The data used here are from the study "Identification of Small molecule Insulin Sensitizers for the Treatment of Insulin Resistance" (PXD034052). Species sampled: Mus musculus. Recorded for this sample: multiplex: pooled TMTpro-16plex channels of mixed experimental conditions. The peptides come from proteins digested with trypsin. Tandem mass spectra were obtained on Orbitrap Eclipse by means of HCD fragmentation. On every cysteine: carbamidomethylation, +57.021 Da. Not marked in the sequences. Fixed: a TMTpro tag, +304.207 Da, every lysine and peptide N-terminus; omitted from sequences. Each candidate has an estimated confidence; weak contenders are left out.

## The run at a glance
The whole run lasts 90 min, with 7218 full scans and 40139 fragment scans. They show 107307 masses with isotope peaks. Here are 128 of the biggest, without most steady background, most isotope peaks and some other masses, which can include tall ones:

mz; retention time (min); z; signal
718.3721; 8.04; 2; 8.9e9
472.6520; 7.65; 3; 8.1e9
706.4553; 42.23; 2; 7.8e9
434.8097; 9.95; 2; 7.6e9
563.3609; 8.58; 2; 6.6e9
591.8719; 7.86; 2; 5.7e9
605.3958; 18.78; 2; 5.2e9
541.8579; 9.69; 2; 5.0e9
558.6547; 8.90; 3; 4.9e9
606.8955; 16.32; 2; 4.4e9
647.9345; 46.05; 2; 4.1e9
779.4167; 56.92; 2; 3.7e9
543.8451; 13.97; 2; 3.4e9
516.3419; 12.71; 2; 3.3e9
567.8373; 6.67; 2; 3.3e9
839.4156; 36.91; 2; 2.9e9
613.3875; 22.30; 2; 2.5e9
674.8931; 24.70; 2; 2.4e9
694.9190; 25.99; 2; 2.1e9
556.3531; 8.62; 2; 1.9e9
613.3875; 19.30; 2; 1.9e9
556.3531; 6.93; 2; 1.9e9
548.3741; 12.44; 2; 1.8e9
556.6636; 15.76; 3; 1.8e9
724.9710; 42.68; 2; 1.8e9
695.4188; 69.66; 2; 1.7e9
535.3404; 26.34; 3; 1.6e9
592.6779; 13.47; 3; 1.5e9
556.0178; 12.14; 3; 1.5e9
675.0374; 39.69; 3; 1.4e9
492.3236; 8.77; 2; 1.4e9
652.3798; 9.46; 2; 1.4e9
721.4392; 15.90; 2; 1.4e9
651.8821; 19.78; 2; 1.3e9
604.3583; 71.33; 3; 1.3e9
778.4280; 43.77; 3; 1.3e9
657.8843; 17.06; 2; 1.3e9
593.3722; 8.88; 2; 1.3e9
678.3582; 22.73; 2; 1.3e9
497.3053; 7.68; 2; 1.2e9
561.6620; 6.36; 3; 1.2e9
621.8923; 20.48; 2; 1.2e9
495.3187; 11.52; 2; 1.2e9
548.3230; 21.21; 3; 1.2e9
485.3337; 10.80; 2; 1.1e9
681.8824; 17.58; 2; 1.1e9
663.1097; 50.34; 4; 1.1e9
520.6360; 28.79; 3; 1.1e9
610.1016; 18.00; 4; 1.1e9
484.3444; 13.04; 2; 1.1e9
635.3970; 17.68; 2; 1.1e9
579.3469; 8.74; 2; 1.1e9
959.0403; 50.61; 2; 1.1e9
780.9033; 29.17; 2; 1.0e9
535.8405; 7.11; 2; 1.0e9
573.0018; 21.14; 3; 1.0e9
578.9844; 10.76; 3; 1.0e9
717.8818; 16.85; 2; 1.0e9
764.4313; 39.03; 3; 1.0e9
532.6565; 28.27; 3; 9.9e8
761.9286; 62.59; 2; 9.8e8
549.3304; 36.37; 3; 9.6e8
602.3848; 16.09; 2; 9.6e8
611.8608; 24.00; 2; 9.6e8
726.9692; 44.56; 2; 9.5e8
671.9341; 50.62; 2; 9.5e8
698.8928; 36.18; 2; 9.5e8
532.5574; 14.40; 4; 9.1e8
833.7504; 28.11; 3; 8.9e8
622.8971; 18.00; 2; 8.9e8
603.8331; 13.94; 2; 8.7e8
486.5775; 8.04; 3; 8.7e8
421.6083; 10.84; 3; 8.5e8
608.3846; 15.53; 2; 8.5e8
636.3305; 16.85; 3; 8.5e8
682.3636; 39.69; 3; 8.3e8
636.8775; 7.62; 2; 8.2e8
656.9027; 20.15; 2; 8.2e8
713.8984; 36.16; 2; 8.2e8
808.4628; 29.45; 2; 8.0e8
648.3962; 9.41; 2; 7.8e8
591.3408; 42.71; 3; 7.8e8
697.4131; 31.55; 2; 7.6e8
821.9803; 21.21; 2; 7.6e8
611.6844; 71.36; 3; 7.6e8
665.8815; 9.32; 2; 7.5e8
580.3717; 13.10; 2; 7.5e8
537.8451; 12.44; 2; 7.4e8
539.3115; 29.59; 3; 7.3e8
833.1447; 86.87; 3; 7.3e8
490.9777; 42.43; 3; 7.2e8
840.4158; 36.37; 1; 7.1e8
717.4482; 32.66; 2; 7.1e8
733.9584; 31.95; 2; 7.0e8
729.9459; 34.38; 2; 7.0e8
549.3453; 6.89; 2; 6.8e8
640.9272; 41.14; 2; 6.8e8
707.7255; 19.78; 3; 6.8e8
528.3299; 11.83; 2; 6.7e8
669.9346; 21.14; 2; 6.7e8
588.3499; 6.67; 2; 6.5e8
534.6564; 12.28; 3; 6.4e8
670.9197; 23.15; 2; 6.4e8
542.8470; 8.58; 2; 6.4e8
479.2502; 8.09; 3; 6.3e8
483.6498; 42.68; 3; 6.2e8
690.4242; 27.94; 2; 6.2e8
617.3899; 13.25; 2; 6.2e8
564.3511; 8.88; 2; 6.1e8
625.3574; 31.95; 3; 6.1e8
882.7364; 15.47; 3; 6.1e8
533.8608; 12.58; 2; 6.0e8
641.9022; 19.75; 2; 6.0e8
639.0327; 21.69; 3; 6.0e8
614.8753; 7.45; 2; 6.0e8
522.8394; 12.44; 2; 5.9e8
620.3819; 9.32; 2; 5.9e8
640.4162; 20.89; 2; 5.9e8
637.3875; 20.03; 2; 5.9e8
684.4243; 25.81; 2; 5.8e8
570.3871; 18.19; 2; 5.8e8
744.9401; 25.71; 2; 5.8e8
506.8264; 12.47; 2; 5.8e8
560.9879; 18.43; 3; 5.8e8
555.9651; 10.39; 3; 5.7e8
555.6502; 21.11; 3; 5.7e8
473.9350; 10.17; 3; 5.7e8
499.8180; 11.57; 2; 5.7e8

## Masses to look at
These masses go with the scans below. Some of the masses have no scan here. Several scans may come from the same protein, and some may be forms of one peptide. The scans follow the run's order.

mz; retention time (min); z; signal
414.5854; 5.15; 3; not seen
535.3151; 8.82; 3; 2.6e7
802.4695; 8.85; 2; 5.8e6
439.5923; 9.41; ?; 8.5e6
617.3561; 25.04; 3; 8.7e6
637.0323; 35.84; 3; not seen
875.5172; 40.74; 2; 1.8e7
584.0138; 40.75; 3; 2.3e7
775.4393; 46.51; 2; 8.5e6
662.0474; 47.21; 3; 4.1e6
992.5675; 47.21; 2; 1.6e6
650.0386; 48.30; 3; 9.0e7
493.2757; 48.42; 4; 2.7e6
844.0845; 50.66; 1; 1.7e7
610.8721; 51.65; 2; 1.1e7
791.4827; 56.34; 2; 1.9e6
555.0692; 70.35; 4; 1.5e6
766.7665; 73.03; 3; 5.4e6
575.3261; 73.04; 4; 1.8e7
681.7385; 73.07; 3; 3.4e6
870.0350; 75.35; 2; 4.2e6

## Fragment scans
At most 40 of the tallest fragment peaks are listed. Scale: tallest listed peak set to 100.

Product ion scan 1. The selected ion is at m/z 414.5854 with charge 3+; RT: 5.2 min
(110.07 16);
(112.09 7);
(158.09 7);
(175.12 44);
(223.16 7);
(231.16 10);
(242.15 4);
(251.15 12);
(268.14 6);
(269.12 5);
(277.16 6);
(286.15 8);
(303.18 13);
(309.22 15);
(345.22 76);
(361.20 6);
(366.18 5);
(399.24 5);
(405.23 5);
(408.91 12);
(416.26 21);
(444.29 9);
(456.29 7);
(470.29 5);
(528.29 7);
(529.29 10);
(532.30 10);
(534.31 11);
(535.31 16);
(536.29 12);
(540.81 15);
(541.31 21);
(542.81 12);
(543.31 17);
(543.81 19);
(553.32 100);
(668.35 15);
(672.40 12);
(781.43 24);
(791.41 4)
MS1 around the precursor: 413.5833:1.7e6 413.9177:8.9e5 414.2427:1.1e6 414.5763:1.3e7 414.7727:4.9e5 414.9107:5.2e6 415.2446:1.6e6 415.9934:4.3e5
Fragment assignments:
* 175.12 = y1 +R
* 303.18 = y2 +Q
* 416.26 = y3 +L
* 553.32 = y4 +H
* 277.16 = y4(2+)
* 668.35 = y5 +D
* 781.43 = y6 +L
* 231.16 = b1(2+) +R
* 345.22 = b3(2+) +LD
* 470.29 = b5(2+) +HL
* 158.09 = y1-NH3
* 286.15 = y2-NH3
* 399.24 = y3-NH3
* 536.29 = y4-NH3
* 672.40 = b3-NH3
* 405.23 = b4-NH3(2+)
* 408.91 = prec-NH3(3+)
* 223.16 = HL-CO internal
* 242.15 = LQ internal
* 251.15 = HL internal
* 366.18 = LDH internal
* 110.07 = Imm-H
* 112.09 = Imm-R-NH3
Interpretation: RLDHLQR
How sure: secure, 99%
From: Immunoglobulin-binding protein 1 (Igbp1, Q61249)

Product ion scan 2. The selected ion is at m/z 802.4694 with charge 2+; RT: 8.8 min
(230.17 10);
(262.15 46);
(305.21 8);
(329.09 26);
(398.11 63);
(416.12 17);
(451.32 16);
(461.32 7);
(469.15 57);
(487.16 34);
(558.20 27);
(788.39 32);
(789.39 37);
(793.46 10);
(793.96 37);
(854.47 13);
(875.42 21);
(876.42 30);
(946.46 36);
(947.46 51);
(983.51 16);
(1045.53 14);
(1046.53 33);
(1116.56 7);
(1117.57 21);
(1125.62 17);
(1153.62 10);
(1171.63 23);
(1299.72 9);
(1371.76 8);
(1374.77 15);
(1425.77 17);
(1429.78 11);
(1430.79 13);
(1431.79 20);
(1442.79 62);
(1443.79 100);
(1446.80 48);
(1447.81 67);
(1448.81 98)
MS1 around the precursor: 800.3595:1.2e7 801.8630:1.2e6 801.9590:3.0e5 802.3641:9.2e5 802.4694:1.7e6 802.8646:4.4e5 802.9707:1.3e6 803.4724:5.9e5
Fragment assignments:
* 451.32 = y1 +K
* 461.32 = b1 +R
* 854.47 = b4 +TYE
* 983.51 = b5 +E
* 1153.62 = b7 +GL
* 1125.62 = y7-H2O
* 793.46 = prec-H2O(2+)
* 793.96 = prec-NH3(2+)
* 305.21 = cleaved tag
Interpretation: RTYEEGLK
How sure: probable, 90%
From: Stress-induced-phosphoprotein 1 (Stip1, Q60864)

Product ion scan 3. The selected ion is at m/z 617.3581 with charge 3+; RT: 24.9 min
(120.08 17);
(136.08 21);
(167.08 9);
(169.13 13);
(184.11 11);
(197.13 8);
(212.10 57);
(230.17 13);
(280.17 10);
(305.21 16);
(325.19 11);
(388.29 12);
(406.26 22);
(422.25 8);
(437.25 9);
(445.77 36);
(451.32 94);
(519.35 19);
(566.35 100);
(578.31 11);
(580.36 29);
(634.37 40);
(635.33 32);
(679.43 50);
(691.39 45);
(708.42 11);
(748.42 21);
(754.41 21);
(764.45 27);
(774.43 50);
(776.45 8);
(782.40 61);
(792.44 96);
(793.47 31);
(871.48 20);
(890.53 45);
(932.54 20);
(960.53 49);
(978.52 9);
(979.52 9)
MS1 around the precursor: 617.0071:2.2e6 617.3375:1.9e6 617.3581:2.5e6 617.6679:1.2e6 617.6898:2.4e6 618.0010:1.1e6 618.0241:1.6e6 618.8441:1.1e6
Fragment assignments:
* 451.32 = y1 +K
* 566.35 = y2 +D
* 679.43 = y3 +I
* 793.47 = y4 +N
* 890.53 = y5 +P
* 445.77 = y5(2+)
* 406.26 = b1 +T
* 519.35 = b2 +L
* 634.37 = b3 +D
* 691.39 = b4 +G
* 792.44 = b5 +T
* 960.53 = b7 +PA
* 776.45 = y4-NH3
* 437.25 = y5-NH3(2+)
* 774.43 = b5-H2O
* 871.48 = b6-H2O
* 764.45 = a5
* 932.54 = a7
* 184.11 = PN-CO internal
* 212.10 = PN internal
* 325.19 = PNI internal
* 305.21 = cleaved tag
Interpretation: TLDGTPAPNIDK
How sure: secure, 99%
From: Aminopeptidase N (Anpep, P97449)

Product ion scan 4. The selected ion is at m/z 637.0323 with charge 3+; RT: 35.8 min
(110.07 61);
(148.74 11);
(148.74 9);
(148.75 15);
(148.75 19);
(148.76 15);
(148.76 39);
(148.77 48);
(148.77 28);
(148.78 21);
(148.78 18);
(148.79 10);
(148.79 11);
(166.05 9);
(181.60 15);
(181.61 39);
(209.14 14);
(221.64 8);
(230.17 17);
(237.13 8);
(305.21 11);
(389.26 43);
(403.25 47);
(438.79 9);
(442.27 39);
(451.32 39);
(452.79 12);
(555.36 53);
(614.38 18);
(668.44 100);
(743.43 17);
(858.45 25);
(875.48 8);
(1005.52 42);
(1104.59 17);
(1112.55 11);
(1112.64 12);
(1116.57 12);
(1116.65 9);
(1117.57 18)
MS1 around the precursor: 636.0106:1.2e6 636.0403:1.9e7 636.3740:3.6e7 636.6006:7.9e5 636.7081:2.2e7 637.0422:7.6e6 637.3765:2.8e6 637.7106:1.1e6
Fragment assignments:
* 451.32 = y1 +K
* 614.38 = y2 +Y
* 743.43 = y3 +E
* 858.45 = y4 +D
* 1005.52 = y5 +F
* 1104.59 = y6 +V
* 442.27 = b1 +H
* 221.64 = b1(2+)
* 555.36 = b2 +L
* 668.44 = b3 +L
* 403.25 = b4(2+) +H
* 452.79 = b5(2+) +V
* 209.14 = HV-CO internal
* 237.13 = HV internal
* 110.07 = Imm-H
* 305.21 = cleaved tag
Interpretation: HLLHVFDEYK
How sure: secure, 99%
From: Annexin A4 (Anxa4, P97429)

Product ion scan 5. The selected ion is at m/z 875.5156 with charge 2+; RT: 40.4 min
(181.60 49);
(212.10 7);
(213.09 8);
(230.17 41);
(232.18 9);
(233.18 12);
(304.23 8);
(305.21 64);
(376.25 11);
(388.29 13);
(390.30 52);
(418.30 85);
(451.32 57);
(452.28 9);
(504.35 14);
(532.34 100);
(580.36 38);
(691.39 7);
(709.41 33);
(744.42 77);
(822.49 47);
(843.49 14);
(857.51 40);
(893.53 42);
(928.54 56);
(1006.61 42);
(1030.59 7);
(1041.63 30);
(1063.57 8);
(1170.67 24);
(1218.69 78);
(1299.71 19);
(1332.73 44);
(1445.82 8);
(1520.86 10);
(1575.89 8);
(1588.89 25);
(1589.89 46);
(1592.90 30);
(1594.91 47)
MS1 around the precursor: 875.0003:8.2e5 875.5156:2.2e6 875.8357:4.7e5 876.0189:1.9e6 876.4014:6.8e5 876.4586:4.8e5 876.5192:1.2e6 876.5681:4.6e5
Fragment assignments:
* 451.32 = y1 +K
* 580.36 = y2 +E
* 709.41 = y3 +E
* 822.49 = y4 +L
* 893.53 = y5 +A
* 1006.61 = y6 +L
* 1218.69 = y8 +PD
* 1332.73 = y9 +N
* 418.30 = b1 +I
* 532.34 = b2 +N
* 744.42 = b4 +PD
* 857.51 = b5 +L
* 928.54 = b6 +A
* 1041.63 = b7 +L
* 1170.67 = b8 +E
* 1299.71 = b9 +E
* 691.39 = y3-H2O
* 390.30 = a1
* 504.35 = a2
* 212.10 = NP internal
* 213.09 = PD internal
* 305.21 = cleaved tag
Interpretation: INPDLALEEK
How sure: secure, 99%
From: Stress-induced-phosphoprotein 1 (Stip1, Q60864)

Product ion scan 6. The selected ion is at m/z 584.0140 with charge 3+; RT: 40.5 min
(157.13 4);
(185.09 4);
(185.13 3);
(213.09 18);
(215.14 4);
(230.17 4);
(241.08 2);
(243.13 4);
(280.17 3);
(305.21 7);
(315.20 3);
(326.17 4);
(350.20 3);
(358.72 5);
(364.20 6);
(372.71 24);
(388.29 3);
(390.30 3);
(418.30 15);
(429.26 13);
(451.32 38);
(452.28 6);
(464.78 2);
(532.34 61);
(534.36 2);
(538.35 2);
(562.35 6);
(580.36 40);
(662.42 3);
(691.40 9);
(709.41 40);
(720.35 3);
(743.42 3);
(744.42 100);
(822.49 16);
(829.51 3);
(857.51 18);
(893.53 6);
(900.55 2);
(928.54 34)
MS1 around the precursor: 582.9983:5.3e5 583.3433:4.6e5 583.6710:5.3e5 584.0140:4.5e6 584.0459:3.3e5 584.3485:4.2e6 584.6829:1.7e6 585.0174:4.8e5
The same neutral mass as scan 5, in a different charge state and at about the same time. Recurring here: that scan's b4, b5, b6, y1, y2, y3, y4 and y5.
Fragment assignments:
* 451.32 = y1 +K
* 580.36 = y2 +E
* 709.41 = y3 +E
* 822.49 = y4 +L
* 893.53 = y5 +A
* 418.30 = b1 +I
* 532.34 = b2 +N
* 744.42 = b4 +PD
* 857.51 = b5 +L
* 928.54 = b6 +A
* 562.35 = y2-H2O
* 691.40 = y3-H2O
* 390.30 = a1
* 829.51 = a5
* 900.55 = a6
* 157.13 = LA-CO internal
* 185.09 = PD-CO internal
* 185.13 = LA internal
* 213.09 = PD internal
* 215.14 = LE-CO internal
* 243.13 = LE internal
* 326.17 = PDL internal
* 305.21 = cleaved tag
Interpretation: INPDLALEEK
How sure: secure, 99%
From: Stress-induced-phosphoprotein 1 (Stip1, Q60864)

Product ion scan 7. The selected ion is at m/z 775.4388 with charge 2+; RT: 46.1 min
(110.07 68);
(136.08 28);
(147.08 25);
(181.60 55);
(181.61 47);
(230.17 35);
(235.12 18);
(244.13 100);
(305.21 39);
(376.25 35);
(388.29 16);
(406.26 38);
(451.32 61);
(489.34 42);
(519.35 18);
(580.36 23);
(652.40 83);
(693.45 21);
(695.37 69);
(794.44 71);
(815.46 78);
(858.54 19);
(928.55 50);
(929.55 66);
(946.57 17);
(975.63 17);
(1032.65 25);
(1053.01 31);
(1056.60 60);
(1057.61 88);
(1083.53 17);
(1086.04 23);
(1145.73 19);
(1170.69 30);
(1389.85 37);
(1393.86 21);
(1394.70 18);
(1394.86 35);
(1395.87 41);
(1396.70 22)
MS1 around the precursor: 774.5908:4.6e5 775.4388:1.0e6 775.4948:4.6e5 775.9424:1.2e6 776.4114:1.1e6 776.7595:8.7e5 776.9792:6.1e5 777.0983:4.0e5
Fragment assignments:
* 147.08 = y1 +Q
* 244.13 = y2 +P
* 376.25 = b1 +A
* 489.34 = b2 +L
* 652.40 = b3 +Y
* 815.46 = b4 +Y
* 928.55 = b5 +L
* 1056.60 = b6 +Q
* 110.07 = Imm-H
* 136.08 = Imm-Y
* 305.21 = cleaved tag
Interpretation: ALYYLQIHPQ
How sure: secure, 99%
From: DNA damage-binding protein 1 (Ddb1, Q3U1J4)

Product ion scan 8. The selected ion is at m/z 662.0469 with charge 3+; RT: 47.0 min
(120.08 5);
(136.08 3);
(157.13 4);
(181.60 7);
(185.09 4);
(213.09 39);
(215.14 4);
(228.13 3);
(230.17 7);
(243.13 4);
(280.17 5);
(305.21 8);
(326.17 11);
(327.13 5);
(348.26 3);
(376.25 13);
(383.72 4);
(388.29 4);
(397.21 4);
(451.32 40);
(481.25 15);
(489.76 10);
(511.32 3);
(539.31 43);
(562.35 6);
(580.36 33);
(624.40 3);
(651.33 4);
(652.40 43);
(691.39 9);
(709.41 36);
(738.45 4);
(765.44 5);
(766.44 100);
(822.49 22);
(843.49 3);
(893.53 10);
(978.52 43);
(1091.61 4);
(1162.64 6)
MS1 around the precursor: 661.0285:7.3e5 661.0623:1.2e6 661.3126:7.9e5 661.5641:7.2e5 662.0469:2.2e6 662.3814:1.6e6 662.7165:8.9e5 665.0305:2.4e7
Compared with scan 6, the neutral mass is about 234.10 Da heavier. Recurring here: that scan's y1, y2, y3, y4 and y5. Moved by the same mass: that scan's b1 to 652.40 (b3 here), b2 to 766.44 (b4 here), b4 to 978.52 (b6 here), b5 to 1091.61 (b7 here), b6 to 1162.64 (b8 here).
Fragment assignments:
* 451.32 = y1 +K
* 580.36 = y2 +E
* 709.41 = y3 +E
* 822.49 = y4 +L
* 893.53 = y5 +A
* 376.25 = b1 +A
* 539.31 = b2 +Y
* 652.40 = b3 +I
* 766.44 = b4 +N
* 978.52 = b6 +PD
* 1091.61 = b7 +L
* 1162.64 = b8 +A
* 562.35 = y2-H2O
* 691.39 = y3-H2O
* 348.26 = a1
* 511.32 = a2
* 624.40 = a3
* 738.45 = a4
* 185.09 = PD-CO internal
* 213.09 = PD internal
* 215.14 = LE-CO internal
* 228.13 = IN internal
* 243.13 = LE internal
* 326.17 = PDL internal
* 327.13 = NPD internal
* 397.21 = PDLA internal
* 136.08 = Imm-Y
* 305.21 = cleaved tag
Interpretation: AYINPDLALEEK
How sure: secure, 99%
From: Stress-induced-phosphoprotein 1 (Stip1, Q60864)

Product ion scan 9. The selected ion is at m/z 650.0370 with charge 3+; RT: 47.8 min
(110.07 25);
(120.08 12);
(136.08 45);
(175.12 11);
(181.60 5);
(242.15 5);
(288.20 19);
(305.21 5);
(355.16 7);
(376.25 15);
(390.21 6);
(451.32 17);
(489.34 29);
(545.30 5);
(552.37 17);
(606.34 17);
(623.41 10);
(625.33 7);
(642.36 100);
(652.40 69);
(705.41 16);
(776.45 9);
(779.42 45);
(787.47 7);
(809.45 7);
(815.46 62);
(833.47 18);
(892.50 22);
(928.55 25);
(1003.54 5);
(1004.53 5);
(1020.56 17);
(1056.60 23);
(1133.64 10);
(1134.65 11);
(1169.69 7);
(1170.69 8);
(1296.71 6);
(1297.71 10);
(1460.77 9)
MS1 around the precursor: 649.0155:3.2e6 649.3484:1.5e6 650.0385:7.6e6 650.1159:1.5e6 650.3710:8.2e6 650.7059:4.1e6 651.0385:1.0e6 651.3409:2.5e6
Relative to scan 7, this peptide measures about 398.23 Da heavier. Shared peaks include that scan's b1, b2, b3, b4, b5 and b6. Shifted by that mass: scan 7's y1 to 545.30 (y4 here), y2 to 642.36 (y5 here).
Fragment assignments:
* 175.12 = y1 +R
* 288.20 = y2 +L
* 545.30 = y4 +QE
* 642.36 = y5 +P
* 779.42 = y6 +H
* 390.21 = y6(2+)
* 892.50 = y7 +I
* 1020.56 = y8 +Q
* 1133.64 = y9 +L
* 1296.71 = y10 +Y
* 376.25 = b1 +A
* 489.34 = b2 +L
* 652.40 = b3 +Y
* 815.46 = b4 +Y
* 928.55 = b5 +L
* 1056.60 = b6 +Q
* 1169.69 = b7 +I
* 625.33 = y5-NH3
* 1003.54 = y8-NH3
* 787.47 = a4
* 242.15 = LQ internal
* 355.16 = PQE internal
* 110.07 = Imm-H
* 136.08 = Imm-Y
* 305.21 = cleaved tag
* 1004.53 = y8-NH3 iso1
* 1134.65 = y9 iso1
* 1170.69 = b7 iso1
Interpretation: ALYYLQIHPQELR
How sure: secure, 99%
From: DNA damage-binding protein 1 (Ddb1, Q3U1J4)

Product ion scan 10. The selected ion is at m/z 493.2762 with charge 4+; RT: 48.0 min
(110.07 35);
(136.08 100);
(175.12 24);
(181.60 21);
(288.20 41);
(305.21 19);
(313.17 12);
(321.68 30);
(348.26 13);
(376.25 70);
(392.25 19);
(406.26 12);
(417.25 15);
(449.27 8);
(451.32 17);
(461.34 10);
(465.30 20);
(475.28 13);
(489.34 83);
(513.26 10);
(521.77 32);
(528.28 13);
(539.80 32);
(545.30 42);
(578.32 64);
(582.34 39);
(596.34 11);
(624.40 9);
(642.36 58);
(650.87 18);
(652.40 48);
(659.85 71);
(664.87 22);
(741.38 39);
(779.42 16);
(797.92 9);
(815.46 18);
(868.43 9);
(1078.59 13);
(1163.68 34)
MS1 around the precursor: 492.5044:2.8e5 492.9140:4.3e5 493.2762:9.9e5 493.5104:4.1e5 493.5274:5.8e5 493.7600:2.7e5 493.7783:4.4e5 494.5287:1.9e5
Fragment assignments: none made
Interpretation: none found

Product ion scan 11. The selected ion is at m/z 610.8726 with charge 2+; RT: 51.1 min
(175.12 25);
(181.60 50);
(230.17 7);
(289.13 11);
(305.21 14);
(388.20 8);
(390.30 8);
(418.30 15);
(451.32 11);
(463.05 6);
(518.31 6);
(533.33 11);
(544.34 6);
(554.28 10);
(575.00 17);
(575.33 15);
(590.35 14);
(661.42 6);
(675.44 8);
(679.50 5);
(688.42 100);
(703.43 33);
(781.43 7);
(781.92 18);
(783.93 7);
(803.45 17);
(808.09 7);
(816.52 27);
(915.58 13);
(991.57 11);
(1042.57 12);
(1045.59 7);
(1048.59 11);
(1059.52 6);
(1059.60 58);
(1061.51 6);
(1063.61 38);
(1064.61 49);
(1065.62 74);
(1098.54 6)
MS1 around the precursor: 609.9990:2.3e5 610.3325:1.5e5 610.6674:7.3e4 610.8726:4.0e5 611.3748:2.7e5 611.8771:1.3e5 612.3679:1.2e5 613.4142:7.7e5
Fragment assignments:
* 175.12 = y1 +R
* 518.31 = y4 +LVM
* 688.42 = y6 +GL
* 803.45 = y7 +D
* 418.30 = b1 +I
* 533.33 = b2 +D
* 590.35 = b3 +G
* 703.43 = b4 +L
* 816.52 = b5 +L
* 915.58 = b6 +V
* 289.13 = y2-NH3
* 388.20 = y3-NH3
* 390.30 = a1
* 675.44 = a4
* 305.21 = cleaved tag
Interpretation: IDGLLVMR
How sure: secure, 99%
From: Peptidyl-prolyl cis-trans isomerase H (Ppih, Q9D868)

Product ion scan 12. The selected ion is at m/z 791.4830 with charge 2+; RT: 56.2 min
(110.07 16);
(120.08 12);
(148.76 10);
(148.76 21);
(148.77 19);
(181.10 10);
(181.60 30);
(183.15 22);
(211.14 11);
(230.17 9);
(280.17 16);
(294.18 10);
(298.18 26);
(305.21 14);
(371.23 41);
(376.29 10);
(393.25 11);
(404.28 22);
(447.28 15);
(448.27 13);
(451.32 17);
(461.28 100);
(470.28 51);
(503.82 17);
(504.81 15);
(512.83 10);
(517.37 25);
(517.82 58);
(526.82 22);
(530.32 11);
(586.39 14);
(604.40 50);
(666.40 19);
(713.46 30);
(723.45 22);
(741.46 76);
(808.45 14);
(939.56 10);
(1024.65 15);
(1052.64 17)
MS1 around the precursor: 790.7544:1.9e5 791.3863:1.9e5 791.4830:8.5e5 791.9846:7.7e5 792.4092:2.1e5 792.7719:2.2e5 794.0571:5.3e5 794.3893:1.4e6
Fragment assignments:
* 530.32 = y5
* 404.28 = b1 +V
* 517.37 = b2 +I
* 604.40 = b3 +S
* 741.46 = b4 +H
* 939.56 = b6 +PT
* 470.28 = b6(2+)
* 1052.64 = b7 +L
* 526.82 = b7(2+)
* 586.39 = b3-H2O
* 723.45 = b4-H2O
* 461.28 = b6-H2O(2+)
* 517.82 = b7-H2O(2+)
* 666.40 = b10-H2O(2+)
* 376.29 = a1
* 713.46 = a4
* 1024.65 = a7
* 183.15 = LP-CO internal
* 211.14 = LP internal
* 280.17 = PIS-H2O internal
* 298.18 = PIS internal
* 110.07 = Imm-H
* 305.21 = cleaved tag
Interpretation: VISHPTLPISIT
How sure: secure, 99%
From: Striatin (Strn, O55106)

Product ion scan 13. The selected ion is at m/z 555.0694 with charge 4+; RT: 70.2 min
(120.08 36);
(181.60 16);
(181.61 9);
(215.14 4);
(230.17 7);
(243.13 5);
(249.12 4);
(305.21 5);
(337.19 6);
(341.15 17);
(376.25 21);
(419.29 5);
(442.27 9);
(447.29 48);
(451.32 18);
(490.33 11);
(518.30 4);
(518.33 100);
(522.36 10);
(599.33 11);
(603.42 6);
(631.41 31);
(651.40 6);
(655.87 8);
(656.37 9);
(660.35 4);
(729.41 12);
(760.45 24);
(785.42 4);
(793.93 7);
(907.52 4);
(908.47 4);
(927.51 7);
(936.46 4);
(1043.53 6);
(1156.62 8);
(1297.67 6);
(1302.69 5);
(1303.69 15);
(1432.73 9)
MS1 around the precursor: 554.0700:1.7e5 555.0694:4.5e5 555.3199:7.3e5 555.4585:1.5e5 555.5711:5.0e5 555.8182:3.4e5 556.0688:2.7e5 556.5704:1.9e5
Fragment assignments:
* 451.32 = y1 +K
* 522.36 = y2 +A
* 651.40 = y3 +E
* 927.51 = y5 +FE
* 599.33 = y7(2+) +NR
* 655.87 = y8(2+) +L
* 729.41 = y9(2+) +F
* 793.93 = y10(2+) +E
* 376.25 = b1 +A
* 447.29 = b2 +A
* 518.33 = b3 +A
* 631.41 = b4 +L
* 760.45 = b5 +E
* 907.52 = b6 +F
* 419.29 = a2
* 490.33 = a3
* 603.42 = a4
* 215.14 = LE-CO internal
* 243.13 = LE internal
* 120.08 = Imm-F
* 305.21 = cleaved tag
* 656.37 = y8(2+) iso1
Interpretation: AAALEFLNRFEEAK
How sure: secure, 99%
From: Stress-induced-phosphoprotein 1 (Stip1, Q60864)

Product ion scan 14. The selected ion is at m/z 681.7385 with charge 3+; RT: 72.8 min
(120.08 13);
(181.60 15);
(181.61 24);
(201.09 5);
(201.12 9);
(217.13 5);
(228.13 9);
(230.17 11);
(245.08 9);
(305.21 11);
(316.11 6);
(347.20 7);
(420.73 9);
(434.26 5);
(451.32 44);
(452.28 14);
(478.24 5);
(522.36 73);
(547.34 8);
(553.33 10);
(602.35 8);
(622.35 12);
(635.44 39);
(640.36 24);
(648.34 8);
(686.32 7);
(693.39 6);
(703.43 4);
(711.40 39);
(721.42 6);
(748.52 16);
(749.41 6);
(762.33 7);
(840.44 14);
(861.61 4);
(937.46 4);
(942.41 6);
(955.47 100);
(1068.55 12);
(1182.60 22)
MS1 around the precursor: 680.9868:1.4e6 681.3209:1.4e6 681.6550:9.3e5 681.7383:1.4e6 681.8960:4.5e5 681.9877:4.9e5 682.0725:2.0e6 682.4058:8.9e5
Fragment assignments:
* 451.32 = y1 +K
* 522.36 = y2 +A
* 635.44 = y3 +I
* 748.52 = y4 +L
* 861.61 = y5 +L
* 452.28 = b1 +F
* 553.33 = b2 +T
* 640.36 = b3 +S
* 711.40 = b4 +A
* 840.44 = b5 +E
* 955.47 = b6 +D
* 1068.55 = b7 +L
* 1182.60 = b8 +N
* 622.35 = b3-H2O
* 693.39 = b4-H2O
* 937.46 = b6-H2O
* 201.09 = AE internal
* 228.13 = LN internal
* 245.08 = ED internal
* 316.11 = AED internal
* 120.08 = Imm-F
* 305.21 = cleaved tag
Interpretation: FTSAEDLNLLIAK
How sure: uncertain, 50%
Other possibilities: FTSAEDINLLIAK - uncertain, 50%
From: DNA damage-binding protein 1 (Ddb1, Q3U1J4)

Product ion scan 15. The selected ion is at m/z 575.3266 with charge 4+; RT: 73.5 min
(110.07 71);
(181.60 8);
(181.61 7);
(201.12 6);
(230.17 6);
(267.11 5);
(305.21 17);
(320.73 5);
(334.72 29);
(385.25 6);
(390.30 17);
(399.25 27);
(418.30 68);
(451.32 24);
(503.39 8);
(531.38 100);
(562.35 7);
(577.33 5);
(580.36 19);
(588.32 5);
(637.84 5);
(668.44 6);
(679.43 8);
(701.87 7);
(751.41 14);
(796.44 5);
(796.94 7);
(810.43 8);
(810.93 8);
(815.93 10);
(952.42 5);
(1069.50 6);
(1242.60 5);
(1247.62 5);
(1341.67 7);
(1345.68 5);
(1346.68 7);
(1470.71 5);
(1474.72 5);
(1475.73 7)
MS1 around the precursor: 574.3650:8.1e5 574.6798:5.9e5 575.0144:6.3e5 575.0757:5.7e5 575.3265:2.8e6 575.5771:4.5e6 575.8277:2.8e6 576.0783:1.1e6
Fragment assignments:
* 451.32 = y1 +K
* 580.36 = y2 +E
* 679.43 = y3 +V
* 637.84 = y8(2+)
* 701.87 = y9(2+) +Q
* 751.41 = y10(2+) +V
* 815.93 = y11(2+) +E
* 418.30 = b1 +L
* 531.38 = b2 +L
* 668.44 = b3 +H
* 334.72 = b3(2+)
* 399.25 = b4(2+) +E
* 588.32 = b7(2+) +VQE(na)
* 810.43 = b11(2+)
* 562.35 = y2-H2O
* 390.30 = a1
* 503.39 = a2
* 267.11 = HE internal
* 110.07 = Imm-H
* 305.21 = cleaved tag
* 810.93 = b11(2+) iso1
Interpretation: LLHEVQELTTEVEK + a sodium ion in place of a proton (+21.982 Da) (site open)
How sure: probable, 90%
From: Dynactin subunit 2 (Dctn2, Q99KJ8)

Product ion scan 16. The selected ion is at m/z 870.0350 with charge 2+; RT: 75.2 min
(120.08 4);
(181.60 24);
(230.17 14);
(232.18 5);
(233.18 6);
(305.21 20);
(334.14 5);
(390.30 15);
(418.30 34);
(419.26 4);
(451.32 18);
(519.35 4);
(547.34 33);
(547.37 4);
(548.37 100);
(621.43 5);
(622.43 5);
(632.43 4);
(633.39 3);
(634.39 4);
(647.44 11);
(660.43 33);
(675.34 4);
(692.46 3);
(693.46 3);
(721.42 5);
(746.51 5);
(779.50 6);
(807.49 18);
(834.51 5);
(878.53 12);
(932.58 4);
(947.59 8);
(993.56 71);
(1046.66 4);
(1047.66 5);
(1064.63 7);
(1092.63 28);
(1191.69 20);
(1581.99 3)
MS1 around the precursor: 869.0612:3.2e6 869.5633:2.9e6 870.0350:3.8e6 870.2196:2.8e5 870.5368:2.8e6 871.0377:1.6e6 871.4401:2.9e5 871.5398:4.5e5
Fragment assignments:
* 451.32 = y1 +K
* 548.37 = y2 +P
* 647.44 = y3 +V
* 746.51 = y4 +V
* 932.58 = y6 +AD
* 418.30 = b1 +I
* 547.34 = b2 +E
* 660.43 = b3 +L
* 807.49 = b4 +F
* 878.53 = b5 +A
* 993.56 = b6 +D
* 1092.63 = b7 +V
* 1191.69 = b8 +V
* 390.30 = a1
* 519.35 = a2
* 632.43 = a3
* 779.50 = a4
* 1064.63 = a7
* 334.14 = FAD internal
* 120.08 = Imm-F
* 305.21 = cleaved tag
Interpretation: IELFADVVPK
How sure: secure, 99%
From: Peptidyl-prolyl cis-trans isomerase H (Ppih, Q9D868)

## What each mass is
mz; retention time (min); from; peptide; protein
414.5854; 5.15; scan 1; RLDHLQR; Igbp1
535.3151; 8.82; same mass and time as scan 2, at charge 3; RTYEEGLK; Stip1
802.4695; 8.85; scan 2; RTYEEGLK; Stip1
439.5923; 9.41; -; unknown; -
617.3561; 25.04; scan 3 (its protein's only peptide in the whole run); TLDGTPAPNIDK; Anpep (rests on one peptide)
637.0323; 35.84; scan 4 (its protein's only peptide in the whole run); HLLHVFDEYK; Anxa4 (rests on one peptide)
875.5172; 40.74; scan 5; INPDLALEEK; Stip1
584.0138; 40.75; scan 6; INPDLALEEK; Stip1
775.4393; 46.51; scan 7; ALYYLQIHPQ; Ddb1
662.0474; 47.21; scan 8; AYINPDLALEEK; Stip1
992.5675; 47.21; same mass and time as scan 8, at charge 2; AYINPDLALEEK; Stip1
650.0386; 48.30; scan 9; ALYYLQIHPQELR; Ddb1
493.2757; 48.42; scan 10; unknown; -
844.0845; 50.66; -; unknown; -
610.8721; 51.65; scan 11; IDGLLVMR; Ppih
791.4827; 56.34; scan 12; VISHPTLPISIT; Strn
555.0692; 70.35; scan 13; AAALEFLNRFEEAK; Stip1
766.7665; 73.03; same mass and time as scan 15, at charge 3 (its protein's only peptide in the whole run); LLHEVQELTTEVEK with a sodium ion in place of a proton (+21.982 Da) (unlocalised); Dctn2 (rests on one peptide)
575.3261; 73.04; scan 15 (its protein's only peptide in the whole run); LLHEVQELTTEVEK and a sodium ion in place of a proton (+21.982 Da), position not fixed by the fragments; Dctn2 (rests on one peptide)
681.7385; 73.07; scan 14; FTSAEDLNLLIAK (I or L uncertain); Ddb1
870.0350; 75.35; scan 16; IELFADVVPK; Ppih

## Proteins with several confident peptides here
- Scans 2, 5, 6, 8 and 13: 4 peptides of Stress-induced-phosphoprotein 1 (Stip1, Q60864). These scans cover residues 79-100 and 353-364 of its 543 residues.
- Scans 7, 9 and 14: 3 peptides of DNA damage-binding protein 1 (Ddb1, Q3U1J4). These scans cover residues 23-35 and 515-527 of its 1140 residues.
- Scans 11 and 16: 2 peptides of Peptidyl-prolyl cis-trans isomerase H (Ppih, Q9D868). These scans cover residues 29-38 and 145-152 of its 188 residues.